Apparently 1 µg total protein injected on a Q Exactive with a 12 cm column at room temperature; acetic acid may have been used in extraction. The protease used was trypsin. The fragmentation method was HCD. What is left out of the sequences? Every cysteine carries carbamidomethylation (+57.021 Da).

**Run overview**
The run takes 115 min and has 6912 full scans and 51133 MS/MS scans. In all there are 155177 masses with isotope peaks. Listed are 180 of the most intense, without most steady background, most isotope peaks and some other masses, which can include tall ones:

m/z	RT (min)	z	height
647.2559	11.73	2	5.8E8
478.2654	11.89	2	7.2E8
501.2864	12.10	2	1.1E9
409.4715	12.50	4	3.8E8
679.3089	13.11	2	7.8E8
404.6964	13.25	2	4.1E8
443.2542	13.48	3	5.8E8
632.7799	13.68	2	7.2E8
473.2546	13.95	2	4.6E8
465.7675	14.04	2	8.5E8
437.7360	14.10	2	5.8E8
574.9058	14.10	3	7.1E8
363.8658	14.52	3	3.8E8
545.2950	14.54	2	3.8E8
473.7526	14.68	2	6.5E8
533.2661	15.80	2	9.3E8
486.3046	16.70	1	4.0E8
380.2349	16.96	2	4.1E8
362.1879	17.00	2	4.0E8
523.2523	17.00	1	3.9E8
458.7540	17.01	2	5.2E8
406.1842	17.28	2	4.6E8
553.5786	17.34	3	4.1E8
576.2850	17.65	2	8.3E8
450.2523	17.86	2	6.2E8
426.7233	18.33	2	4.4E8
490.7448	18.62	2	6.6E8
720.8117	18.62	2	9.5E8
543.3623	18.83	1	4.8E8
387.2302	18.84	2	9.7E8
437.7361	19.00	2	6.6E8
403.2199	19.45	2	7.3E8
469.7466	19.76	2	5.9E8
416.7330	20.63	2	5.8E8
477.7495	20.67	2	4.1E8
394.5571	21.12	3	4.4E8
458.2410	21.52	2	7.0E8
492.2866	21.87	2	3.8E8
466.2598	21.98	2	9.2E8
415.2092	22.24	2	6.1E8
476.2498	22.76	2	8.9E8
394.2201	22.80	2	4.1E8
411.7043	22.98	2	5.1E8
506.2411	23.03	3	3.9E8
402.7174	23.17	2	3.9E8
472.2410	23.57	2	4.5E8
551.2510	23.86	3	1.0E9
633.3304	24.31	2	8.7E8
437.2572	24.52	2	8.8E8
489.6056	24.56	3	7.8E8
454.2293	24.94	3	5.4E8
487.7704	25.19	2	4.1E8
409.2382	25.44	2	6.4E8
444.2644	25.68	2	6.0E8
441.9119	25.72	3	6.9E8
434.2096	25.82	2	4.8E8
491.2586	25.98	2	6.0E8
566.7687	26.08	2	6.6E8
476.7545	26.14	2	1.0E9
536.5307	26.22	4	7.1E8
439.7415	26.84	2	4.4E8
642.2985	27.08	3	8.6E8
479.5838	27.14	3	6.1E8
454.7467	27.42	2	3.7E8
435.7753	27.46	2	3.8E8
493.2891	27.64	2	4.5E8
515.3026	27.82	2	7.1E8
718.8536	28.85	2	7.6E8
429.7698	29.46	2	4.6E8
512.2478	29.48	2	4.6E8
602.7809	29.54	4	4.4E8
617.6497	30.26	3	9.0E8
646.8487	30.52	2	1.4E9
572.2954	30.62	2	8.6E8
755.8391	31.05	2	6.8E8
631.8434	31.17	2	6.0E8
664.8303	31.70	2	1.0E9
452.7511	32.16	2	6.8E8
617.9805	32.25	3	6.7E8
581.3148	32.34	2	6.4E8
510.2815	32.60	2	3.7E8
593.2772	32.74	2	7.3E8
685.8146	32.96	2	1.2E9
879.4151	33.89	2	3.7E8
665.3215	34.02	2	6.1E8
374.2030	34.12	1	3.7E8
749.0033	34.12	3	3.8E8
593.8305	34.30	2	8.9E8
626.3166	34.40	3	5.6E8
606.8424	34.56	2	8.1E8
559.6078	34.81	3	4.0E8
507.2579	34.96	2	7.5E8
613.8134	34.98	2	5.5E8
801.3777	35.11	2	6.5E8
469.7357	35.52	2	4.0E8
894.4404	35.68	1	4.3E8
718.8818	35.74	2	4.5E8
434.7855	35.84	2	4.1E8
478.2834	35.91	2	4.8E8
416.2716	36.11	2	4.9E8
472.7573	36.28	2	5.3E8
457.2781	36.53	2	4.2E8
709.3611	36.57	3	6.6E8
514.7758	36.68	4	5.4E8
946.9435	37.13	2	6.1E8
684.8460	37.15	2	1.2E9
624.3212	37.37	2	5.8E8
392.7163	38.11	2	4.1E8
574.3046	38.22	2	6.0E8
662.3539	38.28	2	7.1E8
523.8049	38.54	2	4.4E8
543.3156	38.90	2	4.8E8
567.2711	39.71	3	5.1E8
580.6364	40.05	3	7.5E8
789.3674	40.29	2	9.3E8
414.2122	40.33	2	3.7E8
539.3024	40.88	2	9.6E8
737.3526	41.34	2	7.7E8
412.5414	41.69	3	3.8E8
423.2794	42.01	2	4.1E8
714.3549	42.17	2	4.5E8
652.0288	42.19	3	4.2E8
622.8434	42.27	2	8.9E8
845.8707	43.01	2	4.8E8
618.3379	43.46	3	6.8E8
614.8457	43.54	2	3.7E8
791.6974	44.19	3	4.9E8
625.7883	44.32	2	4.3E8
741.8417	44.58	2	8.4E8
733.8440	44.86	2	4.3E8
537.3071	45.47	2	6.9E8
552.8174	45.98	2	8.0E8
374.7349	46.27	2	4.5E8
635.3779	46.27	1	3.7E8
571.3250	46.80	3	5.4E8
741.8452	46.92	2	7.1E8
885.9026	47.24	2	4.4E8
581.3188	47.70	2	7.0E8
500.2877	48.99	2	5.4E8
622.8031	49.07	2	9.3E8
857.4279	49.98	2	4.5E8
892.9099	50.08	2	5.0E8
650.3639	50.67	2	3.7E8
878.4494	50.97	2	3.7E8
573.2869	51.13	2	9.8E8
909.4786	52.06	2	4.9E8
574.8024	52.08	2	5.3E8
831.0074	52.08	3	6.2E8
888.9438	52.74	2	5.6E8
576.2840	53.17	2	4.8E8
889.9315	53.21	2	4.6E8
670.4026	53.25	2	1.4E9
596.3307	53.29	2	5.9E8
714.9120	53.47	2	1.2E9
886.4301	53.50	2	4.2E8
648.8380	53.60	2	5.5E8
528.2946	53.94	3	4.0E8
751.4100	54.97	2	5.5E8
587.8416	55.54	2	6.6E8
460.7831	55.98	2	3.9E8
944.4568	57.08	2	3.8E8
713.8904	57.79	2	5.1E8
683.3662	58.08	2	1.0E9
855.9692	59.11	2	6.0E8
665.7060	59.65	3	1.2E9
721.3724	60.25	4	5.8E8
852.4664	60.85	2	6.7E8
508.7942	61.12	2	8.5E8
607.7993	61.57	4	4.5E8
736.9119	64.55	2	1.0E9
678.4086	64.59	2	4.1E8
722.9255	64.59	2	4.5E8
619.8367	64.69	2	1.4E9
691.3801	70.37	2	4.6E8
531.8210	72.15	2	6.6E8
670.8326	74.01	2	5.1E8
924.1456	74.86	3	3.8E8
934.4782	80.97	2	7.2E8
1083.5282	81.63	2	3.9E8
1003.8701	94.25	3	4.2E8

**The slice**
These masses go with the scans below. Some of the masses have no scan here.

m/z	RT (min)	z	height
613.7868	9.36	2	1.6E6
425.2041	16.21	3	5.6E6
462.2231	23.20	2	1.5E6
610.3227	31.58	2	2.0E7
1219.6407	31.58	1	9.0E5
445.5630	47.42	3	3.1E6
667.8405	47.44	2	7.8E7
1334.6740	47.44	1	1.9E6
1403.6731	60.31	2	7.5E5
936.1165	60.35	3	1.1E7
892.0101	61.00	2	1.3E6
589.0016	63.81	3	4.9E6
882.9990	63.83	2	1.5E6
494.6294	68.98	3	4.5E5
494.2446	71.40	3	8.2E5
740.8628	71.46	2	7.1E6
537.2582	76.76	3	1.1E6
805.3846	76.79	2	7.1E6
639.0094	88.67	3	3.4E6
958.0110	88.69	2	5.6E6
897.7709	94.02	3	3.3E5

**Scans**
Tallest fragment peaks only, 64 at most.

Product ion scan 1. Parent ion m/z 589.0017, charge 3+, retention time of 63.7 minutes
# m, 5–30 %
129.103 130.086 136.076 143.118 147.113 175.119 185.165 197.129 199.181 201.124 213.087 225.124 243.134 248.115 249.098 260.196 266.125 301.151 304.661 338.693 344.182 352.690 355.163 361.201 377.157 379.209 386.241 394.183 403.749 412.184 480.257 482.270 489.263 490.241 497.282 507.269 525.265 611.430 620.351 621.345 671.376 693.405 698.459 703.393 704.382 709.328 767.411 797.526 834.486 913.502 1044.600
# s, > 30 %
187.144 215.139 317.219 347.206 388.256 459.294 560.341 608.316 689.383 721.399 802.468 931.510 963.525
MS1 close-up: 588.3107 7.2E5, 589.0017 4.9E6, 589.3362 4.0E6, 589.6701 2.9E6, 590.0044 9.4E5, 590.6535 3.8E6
Peak assignments: 147.113 y1 | 260.196 y2 | 317.219 y3 | 388.256 y4 | 459.294 y5 | 560.341 y6 | 689.383 y7 | 802.468 y8 | 931.510 y9 | 1044.600 y10 | 215.139 b2 | 480.257 b4 | 608.316 b5 | 304.661 b5 2+ | 721.399 b6 | 361.201 b6 2+ | 834.486 b7 | 963.525 b8 | 482.270 b8 2+ | 129.103 y1-H2O | 130.086 y1-NH3 | 671.376 y7-H2O | 913.502 y9-H2O | 767.411 y14-NH3 2+ | 197.129 b2-H2O | 703.393 b6-H2O | 352.690 b6-NH3 2+ | 187.144 a2 | 693.405 a6 | 225.124 internal-IE-H2O | 243.134 internal-IE | 266.125 internal-QH | 301.151 internal-TAAG | 344.182 internal-LET | 379.209 internal-LQH | 394.183 internal-QHQ | 507.269 internal-LQHQ
Sequences that fit: {"TLQHQLIELETAAGIK": "secure"}

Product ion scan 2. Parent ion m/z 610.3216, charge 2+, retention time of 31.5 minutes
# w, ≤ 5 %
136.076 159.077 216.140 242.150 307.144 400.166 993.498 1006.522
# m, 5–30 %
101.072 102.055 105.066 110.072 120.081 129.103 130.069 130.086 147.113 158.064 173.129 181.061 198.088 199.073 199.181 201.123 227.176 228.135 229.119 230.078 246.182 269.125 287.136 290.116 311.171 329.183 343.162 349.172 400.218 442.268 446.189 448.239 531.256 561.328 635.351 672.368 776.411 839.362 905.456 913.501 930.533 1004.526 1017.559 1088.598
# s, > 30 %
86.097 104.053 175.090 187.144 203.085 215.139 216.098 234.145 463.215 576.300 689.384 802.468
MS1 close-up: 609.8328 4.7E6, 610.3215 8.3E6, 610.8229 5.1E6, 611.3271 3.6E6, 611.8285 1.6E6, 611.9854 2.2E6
Peak assignments: 147.113 y1 | 234.145 y2 | 349.172 y3 | 463.215 y4 | 576.300 y5 | 689.384 y6 | 802.468 y7 | 930.533 y8 | 1017.559 y9 | 1088.598 y10 | 203.085 b2 | 290.116 b3 | 531.256 b5 | 129.103 y1-H2O | 130.086 y1-NH3 | 446.189 y4-NH3 | 913.501 y8-NH3 | 400.166 b4-H2O | 175.090 a2 | 159.077 internal-AS | 198.088 internal-SQ-H2O | 199.181 internal-LL-CO | 216.098 internal-SQ | 227.176 internal-LL | 228.135 internal-IN | 230.078 internal-ND | 242.150 internal-QL | 269.125 internal-ASQ-H2O | 287.136 internal-ASQ | 311.171 internal-SQL-H2O | 329.183 internal-SQL | 343.162 internal-IND | 400.218 internal-ASQL | 442.268 internal-SQLL | 86.097 L/I immonium | 101.072 Q immonium | 104.053 M immonium
Sequences that fit: {"MASQLLINDSK": "secure"}
Probable second peptide in the scan: TIVESQLSDVK, 2+, precursor 609.83. Ions: 215.139 b2 | 246.182 y2 | 448.239 y4 | 561.328 y5 | 776.411 y7 | 905.456 y8 | 1004.526 y9

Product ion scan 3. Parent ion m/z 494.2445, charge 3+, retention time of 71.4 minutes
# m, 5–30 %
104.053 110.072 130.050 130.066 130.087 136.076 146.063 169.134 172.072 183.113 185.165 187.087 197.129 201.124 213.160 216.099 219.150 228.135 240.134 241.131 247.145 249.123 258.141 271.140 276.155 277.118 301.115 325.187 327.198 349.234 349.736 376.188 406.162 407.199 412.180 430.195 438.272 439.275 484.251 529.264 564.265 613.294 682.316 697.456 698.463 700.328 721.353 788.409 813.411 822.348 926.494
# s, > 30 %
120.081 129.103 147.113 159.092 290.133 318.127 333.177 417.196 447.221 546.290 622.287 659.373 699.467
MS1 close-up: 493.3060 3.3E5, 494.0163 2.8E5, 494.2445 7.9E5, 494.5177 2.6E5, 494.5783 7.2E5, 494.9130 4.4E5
Peak assignments: 147.113 y1 | 276.155 y2 | 333.177 y3 | 447.221 y4 | 546.290 y5 | 659.373 y6 | 788.409 y7 | 318.127 b2 | 417.196 b3 | 564.265 b4 | 822.348 b6 | 129.103 y1-H2O | 130.087 y1-NH3 | 430.195 y4-NH3 | 529.264 y5-NH3 | 290.133 a2 | 172.072 internal-NG | 185.165 internal-IV-CO | 213.160 internal-IV | 219.150 internal-VF-CO | 247.145 internal-VF | 249.123 internal-FE-CO | 271.140 internal-VNG | 277.118 internal-FE | 301.115 internal-NGE | 376.188 internal-VFE | 406.162 internal-FEE | 104.053 M immonium | 120.081 F immonium | 159.092 W immonium
Sequences that fit: {"MWVFEEIVNGEK": "secure"}

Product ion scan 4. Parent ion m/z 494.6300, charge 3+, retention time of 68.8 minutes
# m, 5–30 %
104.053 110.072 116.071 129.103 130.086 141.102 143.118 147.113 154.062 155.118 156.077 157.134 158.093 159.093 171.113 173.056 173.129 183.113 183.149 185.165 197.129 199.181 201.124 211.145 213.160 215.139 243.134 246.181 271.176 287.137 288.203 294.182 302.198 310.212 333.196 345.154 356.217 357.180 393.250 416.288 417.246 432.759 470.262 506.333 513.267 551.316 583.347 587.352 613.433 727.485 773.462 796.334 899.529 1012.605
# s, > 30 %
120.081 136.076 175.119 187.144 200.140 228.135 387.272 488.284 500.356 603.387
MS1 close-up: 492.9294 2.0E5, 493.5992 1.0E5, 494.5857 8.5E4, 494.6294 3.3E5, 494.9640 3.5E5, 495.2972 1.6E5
Peak assignments: 175.119 y1 | 288.203 y2 | 387.272 y3 | 500.356 y4 | 727.485 y6 | 899.529 y8 | 228.135 b2 | 357.180 b3 | 470.262 b4 | 583.347 b5 | 158.093 y1-NH3 | 271.176 y2-NH3 | 200.140 a2 | 356.217 internal-IEI
Sequences that fit: {"NIEILGDNLIVIR": "secure"}

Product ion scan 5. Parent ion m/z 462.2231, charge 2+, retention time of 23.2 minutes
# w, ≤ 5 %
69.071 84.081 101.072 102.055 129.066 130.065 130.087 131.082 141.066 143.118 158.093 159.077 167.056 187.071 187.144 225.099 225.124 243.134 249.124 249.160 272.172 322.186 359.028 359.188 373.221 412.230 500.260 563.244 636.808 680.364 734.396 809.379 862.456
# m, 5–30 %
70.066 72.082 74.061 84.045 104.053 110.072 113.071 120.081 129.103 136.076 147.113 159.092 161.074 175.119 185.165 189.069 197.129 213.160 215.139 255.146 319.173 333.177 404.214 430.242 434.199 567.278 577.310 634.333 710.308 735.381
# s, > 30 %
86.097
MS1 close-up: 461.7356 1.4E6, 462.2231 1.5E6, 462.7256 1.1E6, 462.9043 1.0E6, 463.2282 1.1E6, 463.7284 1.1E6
Peak assignments: 175.119 y1 | 272.172 y2 | 373.221 y3 | 430.242 y4 | 577.310 y5 | 634.333 y6 | 735.381 y7 | 189.069 b2 | 158.093 y1-NH3 | 255.146 y2-NH3 | 412.230 y4-H2O | 359.188 y7-H2O 2+ | 161.074 a2 | 70.066 P immonium | 74.061 T immonium | 104.053 M immonium | 120.081 F immonium
Sequences that fit: {"GMTGFGTPR": "secure"}
Probable second peptide in the scan: IVFEDGSR, 2+, precursor 461.74. Ions: 213.160 b2 | 319.173 y3 | 434.199 y4 | 563.244 y5 | 710.308 y6 | 809.379 y7

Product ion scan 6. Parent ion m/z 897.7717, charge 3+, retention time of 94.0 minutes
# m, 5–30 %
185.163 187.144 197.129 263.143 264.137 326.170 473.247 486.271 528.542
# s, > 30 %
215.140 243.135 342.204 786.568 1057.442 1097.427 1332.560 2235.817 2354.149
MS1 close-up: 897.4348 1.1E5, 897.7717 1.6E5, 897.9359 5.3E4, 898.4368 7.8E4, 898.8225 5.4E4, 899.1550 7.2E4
Peak assignments: 1057.442 y9 | 1332.560 y12 | 243.135 b2 | 342.204 b3 | 215.140 a2
Sequences that fit: {"ELVVQYVIDWISTSPEDSEHSEK selected as M+1": "uncertain"}

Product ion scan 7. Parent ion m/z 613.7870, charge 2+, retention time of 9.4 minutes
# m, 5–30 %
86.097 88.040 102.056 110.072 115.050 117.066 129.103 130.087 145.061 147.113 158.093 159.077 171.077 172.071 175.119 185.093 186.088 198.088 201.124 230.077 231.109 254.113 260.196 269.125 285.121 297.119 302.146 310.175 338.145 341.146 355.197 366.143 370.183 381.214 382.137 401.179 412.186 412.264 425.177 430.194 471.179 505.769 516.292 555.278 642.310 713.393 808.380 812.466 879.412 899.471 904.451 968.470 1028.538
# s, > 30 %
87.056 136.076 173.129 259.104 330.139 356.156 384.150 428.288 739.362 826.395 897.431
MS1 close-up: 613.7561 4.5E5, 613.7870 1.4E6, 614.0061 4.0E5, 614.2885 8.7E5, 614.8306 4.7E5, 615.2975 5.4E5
Peak assignments: 147.113 y1 | 310.175 y2 | 381.214 y3 | 555.278 y5 | 642.310 y6 | 739.362 y7 | 370.183 y7 2+ | 826.395 y8 | 897.431 y9 | 968.470 y10 | 145.061 b2 | 259.104 b3 | 330.139 b4 | 401.179 b5 | 129.103 y1-H2O | 130.087 y1-NH3 | 808.380 y8-H2O | 384.150 b5-NH3 | 471.179 b6-NH3 | 117.066 a2 | 231.109 a3 | 302.146 a4 | 158.093 internal-NA-CO | 159.077 internal-AS | 172.071 internal-GN | 185.093 internal-SP | 186.088 internal-NA | 430.194 internal-PSSSA | 87.056 N immonium | 136.076 Y immonium
Sequences that fit: {"SGNAASPSSSAYK": "secure"}

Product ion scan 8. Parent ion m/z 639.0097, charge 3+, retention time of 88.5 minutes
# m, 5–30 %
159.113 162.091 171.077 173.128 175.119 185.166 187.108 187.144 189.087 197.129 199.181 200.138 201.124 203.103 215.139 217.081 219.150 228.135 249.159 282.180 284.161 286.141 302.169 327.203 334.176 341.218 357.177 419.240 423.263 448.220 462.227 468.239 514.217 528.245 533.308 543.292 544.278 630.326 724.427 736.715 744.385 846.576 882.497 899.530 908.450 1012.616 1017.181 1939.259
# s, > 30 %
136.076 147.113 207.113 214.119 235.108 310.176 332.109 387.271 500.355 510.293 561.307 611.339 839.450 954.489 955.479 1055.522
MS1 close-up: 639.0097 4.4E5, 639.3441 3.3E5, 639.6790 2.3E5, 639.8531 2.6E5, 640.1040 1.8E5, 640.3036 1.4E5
Peak assignments: 147.113 y1 | 310.176 y2 | 423.263 y3 | 510.293 y4 | 611.339 y5 | 724.427 y6 | 839.450 y7 | 954.489 y8 | 1055.522 y9 | 235.108 b2 | 334.176 b3 | 448.220 b4 | 561.307 b5 | 543.292 b5-H2O | 544.278 b5-NH3 | 744.385 b7-NH3 | 207.113 a2 | 533.308 a5 | 159.113 internal-SV-CO | 171.077 internal-TS-H2O | 173.128 internal-LS-CO | 187.108 internal-SV | 187.144 internal-IT-CO | 189.087 internal-TS | 197.129 internal-IT-H2O | 200.138 internal-NL-CO | 201.124 internal-LS | 215.139 internal-IT | 217.081 internal-TD | 228.135 internal-NL | 284.161 internal-ITS-H2O | 302.169 internal-ITS | 327.203 internal-VNL | 332.109 internal-TDD | 341.218 internal-NLL | 136.076 Y immonium
Sequences that fit: {"SFVNLLSVTDDITSLYK": "secure"}
Probable second peptide in the scan: VNPTELEQYNIEILGDNLIVIR, 4+, precursor 639.60. Ions: 175.119 y1 | 214.119 b2 | 387.271 y3 | 500.355 y4 | 899.530 y8 | 1012.616 y9

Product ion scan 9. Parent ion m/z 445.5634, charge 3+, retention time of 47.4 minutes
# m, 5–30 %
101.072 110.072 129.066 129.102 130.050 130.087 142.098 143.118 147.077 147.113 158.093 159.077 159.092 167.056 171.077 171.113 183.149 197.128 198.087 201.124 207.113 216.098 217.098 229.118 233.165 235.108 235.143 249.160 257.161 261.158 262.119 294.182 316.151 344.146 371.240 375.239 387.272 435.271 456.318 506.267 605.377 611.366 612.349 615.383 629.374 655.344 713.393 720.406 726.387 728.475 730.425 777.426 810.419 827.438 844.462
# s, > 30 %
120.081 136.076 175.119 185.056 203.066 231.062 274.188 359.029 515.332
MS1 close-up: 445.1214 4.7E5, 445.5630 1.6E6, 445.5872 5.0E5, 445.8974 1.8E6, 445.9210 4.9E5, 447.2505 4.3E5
Peak assignments: 175.119 y1 | 274.188 y2 | 387.272 y3 | 515.332 y5 | 629.374 y6 | 730.425 y7 | 844.462 y8 | 231.062 b2 | 344.146 b3 | 158.093 y1-NH3 | 257.161 y2-NH3 | 612.349 y6-NH3 | 713.393 y7-NH3 | 827.438 y8-NH3 | 203.066 a2 | 316.151 a3 | 101.072 internal-AG-CO | 129.066 internal-AG | 143.118 internal-GI-CO | 171.113 internal-GI | 198.087 internal-NT-H2O | 201.124 internal-DL-CO | 216.098 internal-NT | 229.118 internal-DL | 233.165 internal-LF-CO | 261.158 internal-LF | 262.119 internal-FN | 120.081 F immonium
Sequences that fit: {"DDLFNTNAGIVR": "secure"}

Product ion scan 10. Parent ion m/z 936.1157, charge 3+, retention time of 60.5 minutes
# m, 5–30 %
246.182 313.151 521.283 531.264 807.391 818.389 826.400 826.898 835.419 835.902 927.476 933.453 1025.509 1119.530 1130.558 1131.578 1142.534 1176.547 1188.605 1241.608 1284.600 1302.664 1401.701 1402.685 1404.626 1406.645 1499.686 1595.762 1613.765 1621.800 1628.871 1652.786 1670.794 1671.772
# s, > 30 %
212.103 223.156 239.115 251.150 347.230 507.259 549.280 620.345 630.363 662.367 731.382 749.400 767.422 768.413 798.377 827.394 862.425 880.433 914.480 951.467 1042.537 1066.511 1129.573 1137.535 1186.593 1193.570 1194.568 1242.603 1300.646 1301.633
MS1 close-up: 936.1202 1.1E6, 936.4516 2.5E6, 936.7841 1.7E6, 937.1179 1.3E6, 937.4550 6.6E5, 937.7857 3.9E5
Peak assignments: 246.182 y2 | 347.230 y3 | 507.259 y4 | 620.345 y5 | 767.422 y6 | 914.480 y7 | 1042.537 y8 | 1129.573 y9 | 1186.593 y10 | 1300.646 y11 | 1401.701 y12 | 835.419 y15 2+ | 1284.600 y25 2+ | 239.115 b2 | 549.280 b6 | 662.367 b7 | 749.400 b8 | 880.433 b9 | 951.467 b10 | 1066.511 b11 | 1137.535 b12 | 1194.568 b13 | 1025.509 y8-NH3 | 1595.762 y14-NH3 | 798.377 y14-NH3 2+ | 1652.786 y15-NH3 | 826.400 y15-H2O 2+ | 826.898 y15-NH3 2+ | 531.264 b6-H2O | 731.382 b8-H2O | 862.425 b9-H2O | 933.453 b10-H2O | 1119.530 b12-H2O | 1176.547 b13-H2O | 521.283 a6 | 212.103 internal-PN | 313.151 internal-PNT | 827.394 y15-NH3 2+ isotope
Sequences that fit: {"HTGPGVLSMAN(+0.98)AGPNTNGSQFFLCTVK": "uncertain", "HTGPGVLSMANAGPNTN(+0.98)GSQFFLCTVK": "outside chance", "HTGPGVLSMANAGPN(+0.98)TNGSQFFLCTVK": "outside chance"}
The doubt is over which residue is modified.

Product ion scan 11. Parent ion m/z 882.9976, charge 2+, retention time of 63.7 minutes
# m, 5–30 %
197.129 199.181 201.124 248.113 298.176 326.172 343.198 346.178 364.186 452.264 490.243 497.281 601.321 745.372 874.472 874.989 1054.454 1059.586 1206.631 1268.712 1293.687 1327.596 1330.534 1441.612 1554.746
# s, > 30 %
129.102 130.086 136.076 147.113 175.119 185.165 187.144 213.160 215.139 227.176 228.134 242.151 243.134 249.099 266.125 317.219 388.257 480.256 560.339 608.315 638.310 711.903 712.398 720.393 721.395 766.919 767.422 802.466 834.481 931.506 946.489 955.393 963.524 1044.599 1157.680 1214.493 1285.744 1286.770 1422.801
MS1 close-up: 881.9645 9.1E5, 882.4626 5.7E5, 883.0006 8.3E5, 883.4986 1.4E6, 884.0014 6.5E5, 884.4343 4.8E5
The same neutral mass as scan 1, in a different charge state and at about the same time. Shared peaks include that scan's b8, y1, y3, y4, y6, y8, y9 and y10.
Peak assignments: 147.113 y1 | 317.219 y3 | 388.257 y4 | 560.339 y6 | 802.466 y8 | 931.506 y9 | 1044.599 y10 | 1157.680 y11 | 1285.744 y12 | 1422.801 y13 | 711.903 y13 2+ | 215.139 b2 | 343.198 b3 | 480.256 b4 | 608.315 b5 | 721.395 b6 | 834.481 b7 | 963.524 b8 | 129.102 y1-H2O | 130.086 y1-NH3 | 1268.712 y12-NH3 | 766.919 y14-H2O 2+ | 767.422 y14-NH3 2+ | 197.129 b2-H2O | 326.172 b3-NH3 | 946.489 b8-NH3 | 1059.586 b9-NH3 | 187.144 a2 | 452.264 a4 | 874.472 p-NH3 2+ | 199.181 internal-LI-CO | 227.176 internal-LI | 242.151 internal-LQ | 243.134 internal-IE | 266.125 internal-QH | 712.398 y13 2+ isotope
Sequences that fit: {"TLQHQLIELETAAGIK": "secure"}

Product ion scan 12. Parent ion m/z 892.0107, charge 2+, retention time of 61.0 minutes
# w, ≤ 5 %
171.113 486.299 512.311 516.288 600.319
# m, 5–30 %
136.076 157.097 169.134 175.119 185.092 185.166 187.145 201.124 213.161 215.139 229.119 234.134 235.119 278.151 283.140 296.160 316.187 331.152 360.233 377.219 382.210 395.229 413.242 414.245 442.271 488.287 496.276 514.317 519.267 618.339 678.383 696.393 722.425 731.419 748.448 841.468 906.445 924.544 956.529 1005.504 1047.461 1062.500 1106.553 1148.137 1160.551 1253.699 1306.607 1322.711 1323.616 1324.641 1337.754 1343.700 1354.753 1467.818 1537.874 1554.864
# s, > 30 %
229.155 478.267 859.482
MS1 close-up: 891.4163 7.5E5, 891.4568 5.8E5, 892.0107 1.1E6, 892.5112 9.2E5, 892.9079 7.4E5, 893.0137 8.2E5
Peak assignments: 229.155 y2 | 316.187 y3 | 924.544 y9 | 235.119 b2 | 519.267 b5 | 618.339 b6 | 731.419 b7 | 859.482 b8 | 956.529 b9 | 1253.699 b12 | 1354.753 b13 | 1467.818 b14 | 1554.864 b15 | 512.311 y5-H2O | 331.152 b3-H2O | 600.319 b6-H2O | 841.468 b8-H2O | 157.097 internal-SP-CO | 171.113 internal-AV | 185.092 internal-SP | 185.166 internal-VL-CO | 187.145 internal-TI-CO | 201.124 internal-TV | 213.161 internal-VL | 215.139 internal-TI | 278.151 internal-PPT-H2O | 283.140 internal-PNA | 296.160 internal-PPT | 382.210 internal-PNAV | 395.229 internal-PPTV | 496.276 internal-PPTVT
Sequences that fit: {"HPNAVVLQPPTVTISPL": "secure"}

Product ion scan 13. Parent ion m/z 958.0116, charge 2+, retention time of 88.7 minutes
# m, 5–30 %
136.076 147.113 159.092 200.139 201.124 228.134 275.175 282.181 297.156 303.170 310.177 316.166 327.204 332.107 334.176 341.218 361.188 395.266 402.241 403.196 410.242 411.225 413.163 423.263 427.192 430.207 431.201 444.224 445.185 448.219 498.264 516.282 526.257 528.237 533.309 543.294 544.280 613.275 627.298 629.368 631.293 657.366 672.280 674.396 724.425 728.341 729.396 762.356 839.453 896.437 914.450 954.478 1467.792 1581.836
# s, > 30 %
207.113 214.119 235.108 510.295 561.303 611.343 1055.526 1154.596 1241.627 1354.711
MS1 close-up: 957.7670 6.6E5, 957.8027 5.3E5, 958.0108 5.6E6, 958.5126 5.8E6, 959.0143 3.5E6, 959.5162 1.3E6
The same neutral mass as scan 8, at another charge and at about the same time. Shared peaks include scan 8's y2, y3, y4, y5, y6, y7, y8 and y9.
Peak assignments: 147.113 y1 | 310.177 y2 | 423.263 y3 | 510.295 y4 | 611.343 y5 | 724.425 y6 | 839.453 y7 | 954.478 y8 | 1055.526 y9 | 1154.596 y10 | 1241.627 y11 | 1354.711 y12 | 1467.792 y13 | 1581.836 y14 | 235.108 b2 | 334.176 b3 | 448.219 b4 | 561.303 b5 | 316.166 b3-H2O | 430.207 b4-H2O | 543.294 b5-H2O | 544.280 b5-NH3 | 657.366 b6-NH3 | 207.113 a2 | 533.309 a5 | 200.139 internal-NL-CO | 201.124 internal-LS | 214.119 internal-VN | 228.134 internal-NL | 327.204 internal-VNL | 332.107 internal-TDD | 341.218 internal-NLL | 361.188 internal-FVN | 136.076 Y immonium
Sequences that fit: {"SFVNLLSVTDDITSLYK": "secure"}

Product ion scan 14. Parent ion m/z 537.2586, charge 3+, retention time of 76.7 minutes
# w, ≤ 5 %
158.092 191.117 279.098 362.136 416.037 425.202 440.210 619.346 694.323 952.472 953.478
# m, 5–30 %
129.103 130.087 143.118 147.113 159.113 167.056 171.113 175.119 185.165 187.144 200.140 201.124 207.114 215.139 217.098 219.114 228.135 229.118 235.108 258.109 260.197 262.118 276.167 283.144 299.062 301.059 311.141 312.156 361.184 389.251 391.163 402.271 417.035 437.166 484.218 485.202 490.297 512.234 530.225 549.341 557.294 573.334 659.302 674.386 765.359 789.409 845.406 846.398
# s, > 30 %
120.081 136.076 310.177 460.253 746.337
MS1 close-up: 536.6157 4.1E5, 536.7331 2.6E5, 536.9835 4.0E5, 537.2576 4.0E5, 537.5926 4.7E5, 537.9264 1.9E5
Peak assignments: 147.113 y1 | 310.177 y2 | 425.202 y3 | 512.234 y4 | 659.302 y5 | 746.337 y6 | 845.406 y7 | 262.118 b2 | 694.323 b6 | 765.359 b7 | 129.103 y1-H2O | 130.087 y1-NH3 | 530.225 b5-NH3 | 143.118 internal-IG-CO | 171.113 internal-IG | 191.117 internal-FA-CO | 200.140 internal-NI-CO | 207.114 internal-SF-CO | 217.098 internal-SF-H2O | 219.114 internal-FA | 228.135 internal-NI | 235.108 internal-SF | 279.098 internal-DY | 391.163 internal-GDFA | 437.166 internal-SFSD | 120.081 F immonium | 136.076 Y immonium
Sequences that fit: {"FNIGDFAVSFSDYK": "secure"}
Probable second peptide in the scan: VSLGEAVYDTIVADR, 3+, precursor 536.62. Ions: 175.119 y1 | 361.184 y3 | 460.253 y4 | 557.294 b6 | 573.334 y5 | 674.386 y6 | 789.409 y7 | 952.472 y8

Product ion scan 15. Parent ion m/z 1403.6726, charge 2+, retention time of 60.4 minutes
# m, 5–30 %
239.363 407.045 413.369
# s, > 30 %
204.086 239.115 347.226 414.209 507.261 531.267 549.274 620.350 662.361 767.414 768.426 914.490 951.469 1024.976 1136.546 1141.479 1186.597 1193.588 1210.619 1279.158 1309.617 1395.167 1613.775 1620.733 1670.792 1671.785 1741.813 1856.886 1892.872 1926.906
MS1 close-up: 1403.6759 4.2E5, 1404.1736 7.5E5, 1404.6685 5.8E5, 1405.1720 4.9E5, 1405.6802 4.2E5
Peak assignments: 347.226 y3 | 507.261 y4 | 620.350 y5 | 767.414 y6 | 914.490 y7 | 1186.597 y10 | 1613.775 y14 | 1670.792 y15 | 1741.813 y16 | 1926.906 y18 | 239.115 b2 | 549.274 b6 | 662.361 b7 | 951.469 b10 | 1136.546 b12 | 1193.588 b13 | 1620.733 b17 | 1892.872 b20 | 531.267 b6-H2O | 1395.167 p-NH3 2+ | 1671.785 y15 isotope
Sequences that fit: {"HTGPGVLSMANAGPNTN(+0.98)GSQFFLCTVK": "probable"}

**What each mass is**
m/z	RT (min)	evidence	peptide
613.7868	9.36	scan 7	SGNAASPSSSAYK
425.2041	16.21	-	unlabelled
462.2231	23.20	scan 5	GMTGFGTPR
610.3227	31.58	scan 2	MASQLLINDSK
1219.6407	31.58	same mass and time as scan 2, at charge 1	MASQLLINDSK
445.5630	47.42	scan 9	DDLFNTNAGIVR
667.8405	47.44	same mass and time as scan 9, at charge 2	DDLFNTNAGIVR
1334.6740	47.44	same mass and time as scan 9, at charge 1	DDLFNTNAGIVR
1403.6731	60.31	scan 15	HTGPGVLSMANAGPNTN(+0.98)GSQFFLCTVK
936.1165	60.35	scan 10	HTGPGVLSMAN(+0.98)AGPNTNGSQFFLCTVK (site uncertain)
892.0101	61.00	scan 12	HPNAVVLQPPTVTISPL
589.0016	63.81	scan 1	TLQHQLIELETAAGIK
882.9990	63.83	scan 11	TLQHQLIELETAAGIK
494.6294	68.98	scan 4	NIEILGDNLIVIR
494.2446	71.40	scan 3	MWVFEEIVNGEK
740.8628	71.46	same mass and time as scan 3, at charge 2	MWVFEEIVNGEK
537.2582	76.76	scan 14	FNIGDFAVSFSDYK
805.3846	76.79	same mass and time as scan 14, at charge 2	FNIGDFAVSFSDYK
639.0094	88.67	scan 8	SFVNLLSVTDDITSLYK
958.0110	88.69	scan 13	SFVNLLSVTDDITSLYK
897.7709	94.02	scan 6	ELVVQYVIDWISTSPEDSEHSEK selected as M+1 (uncertain)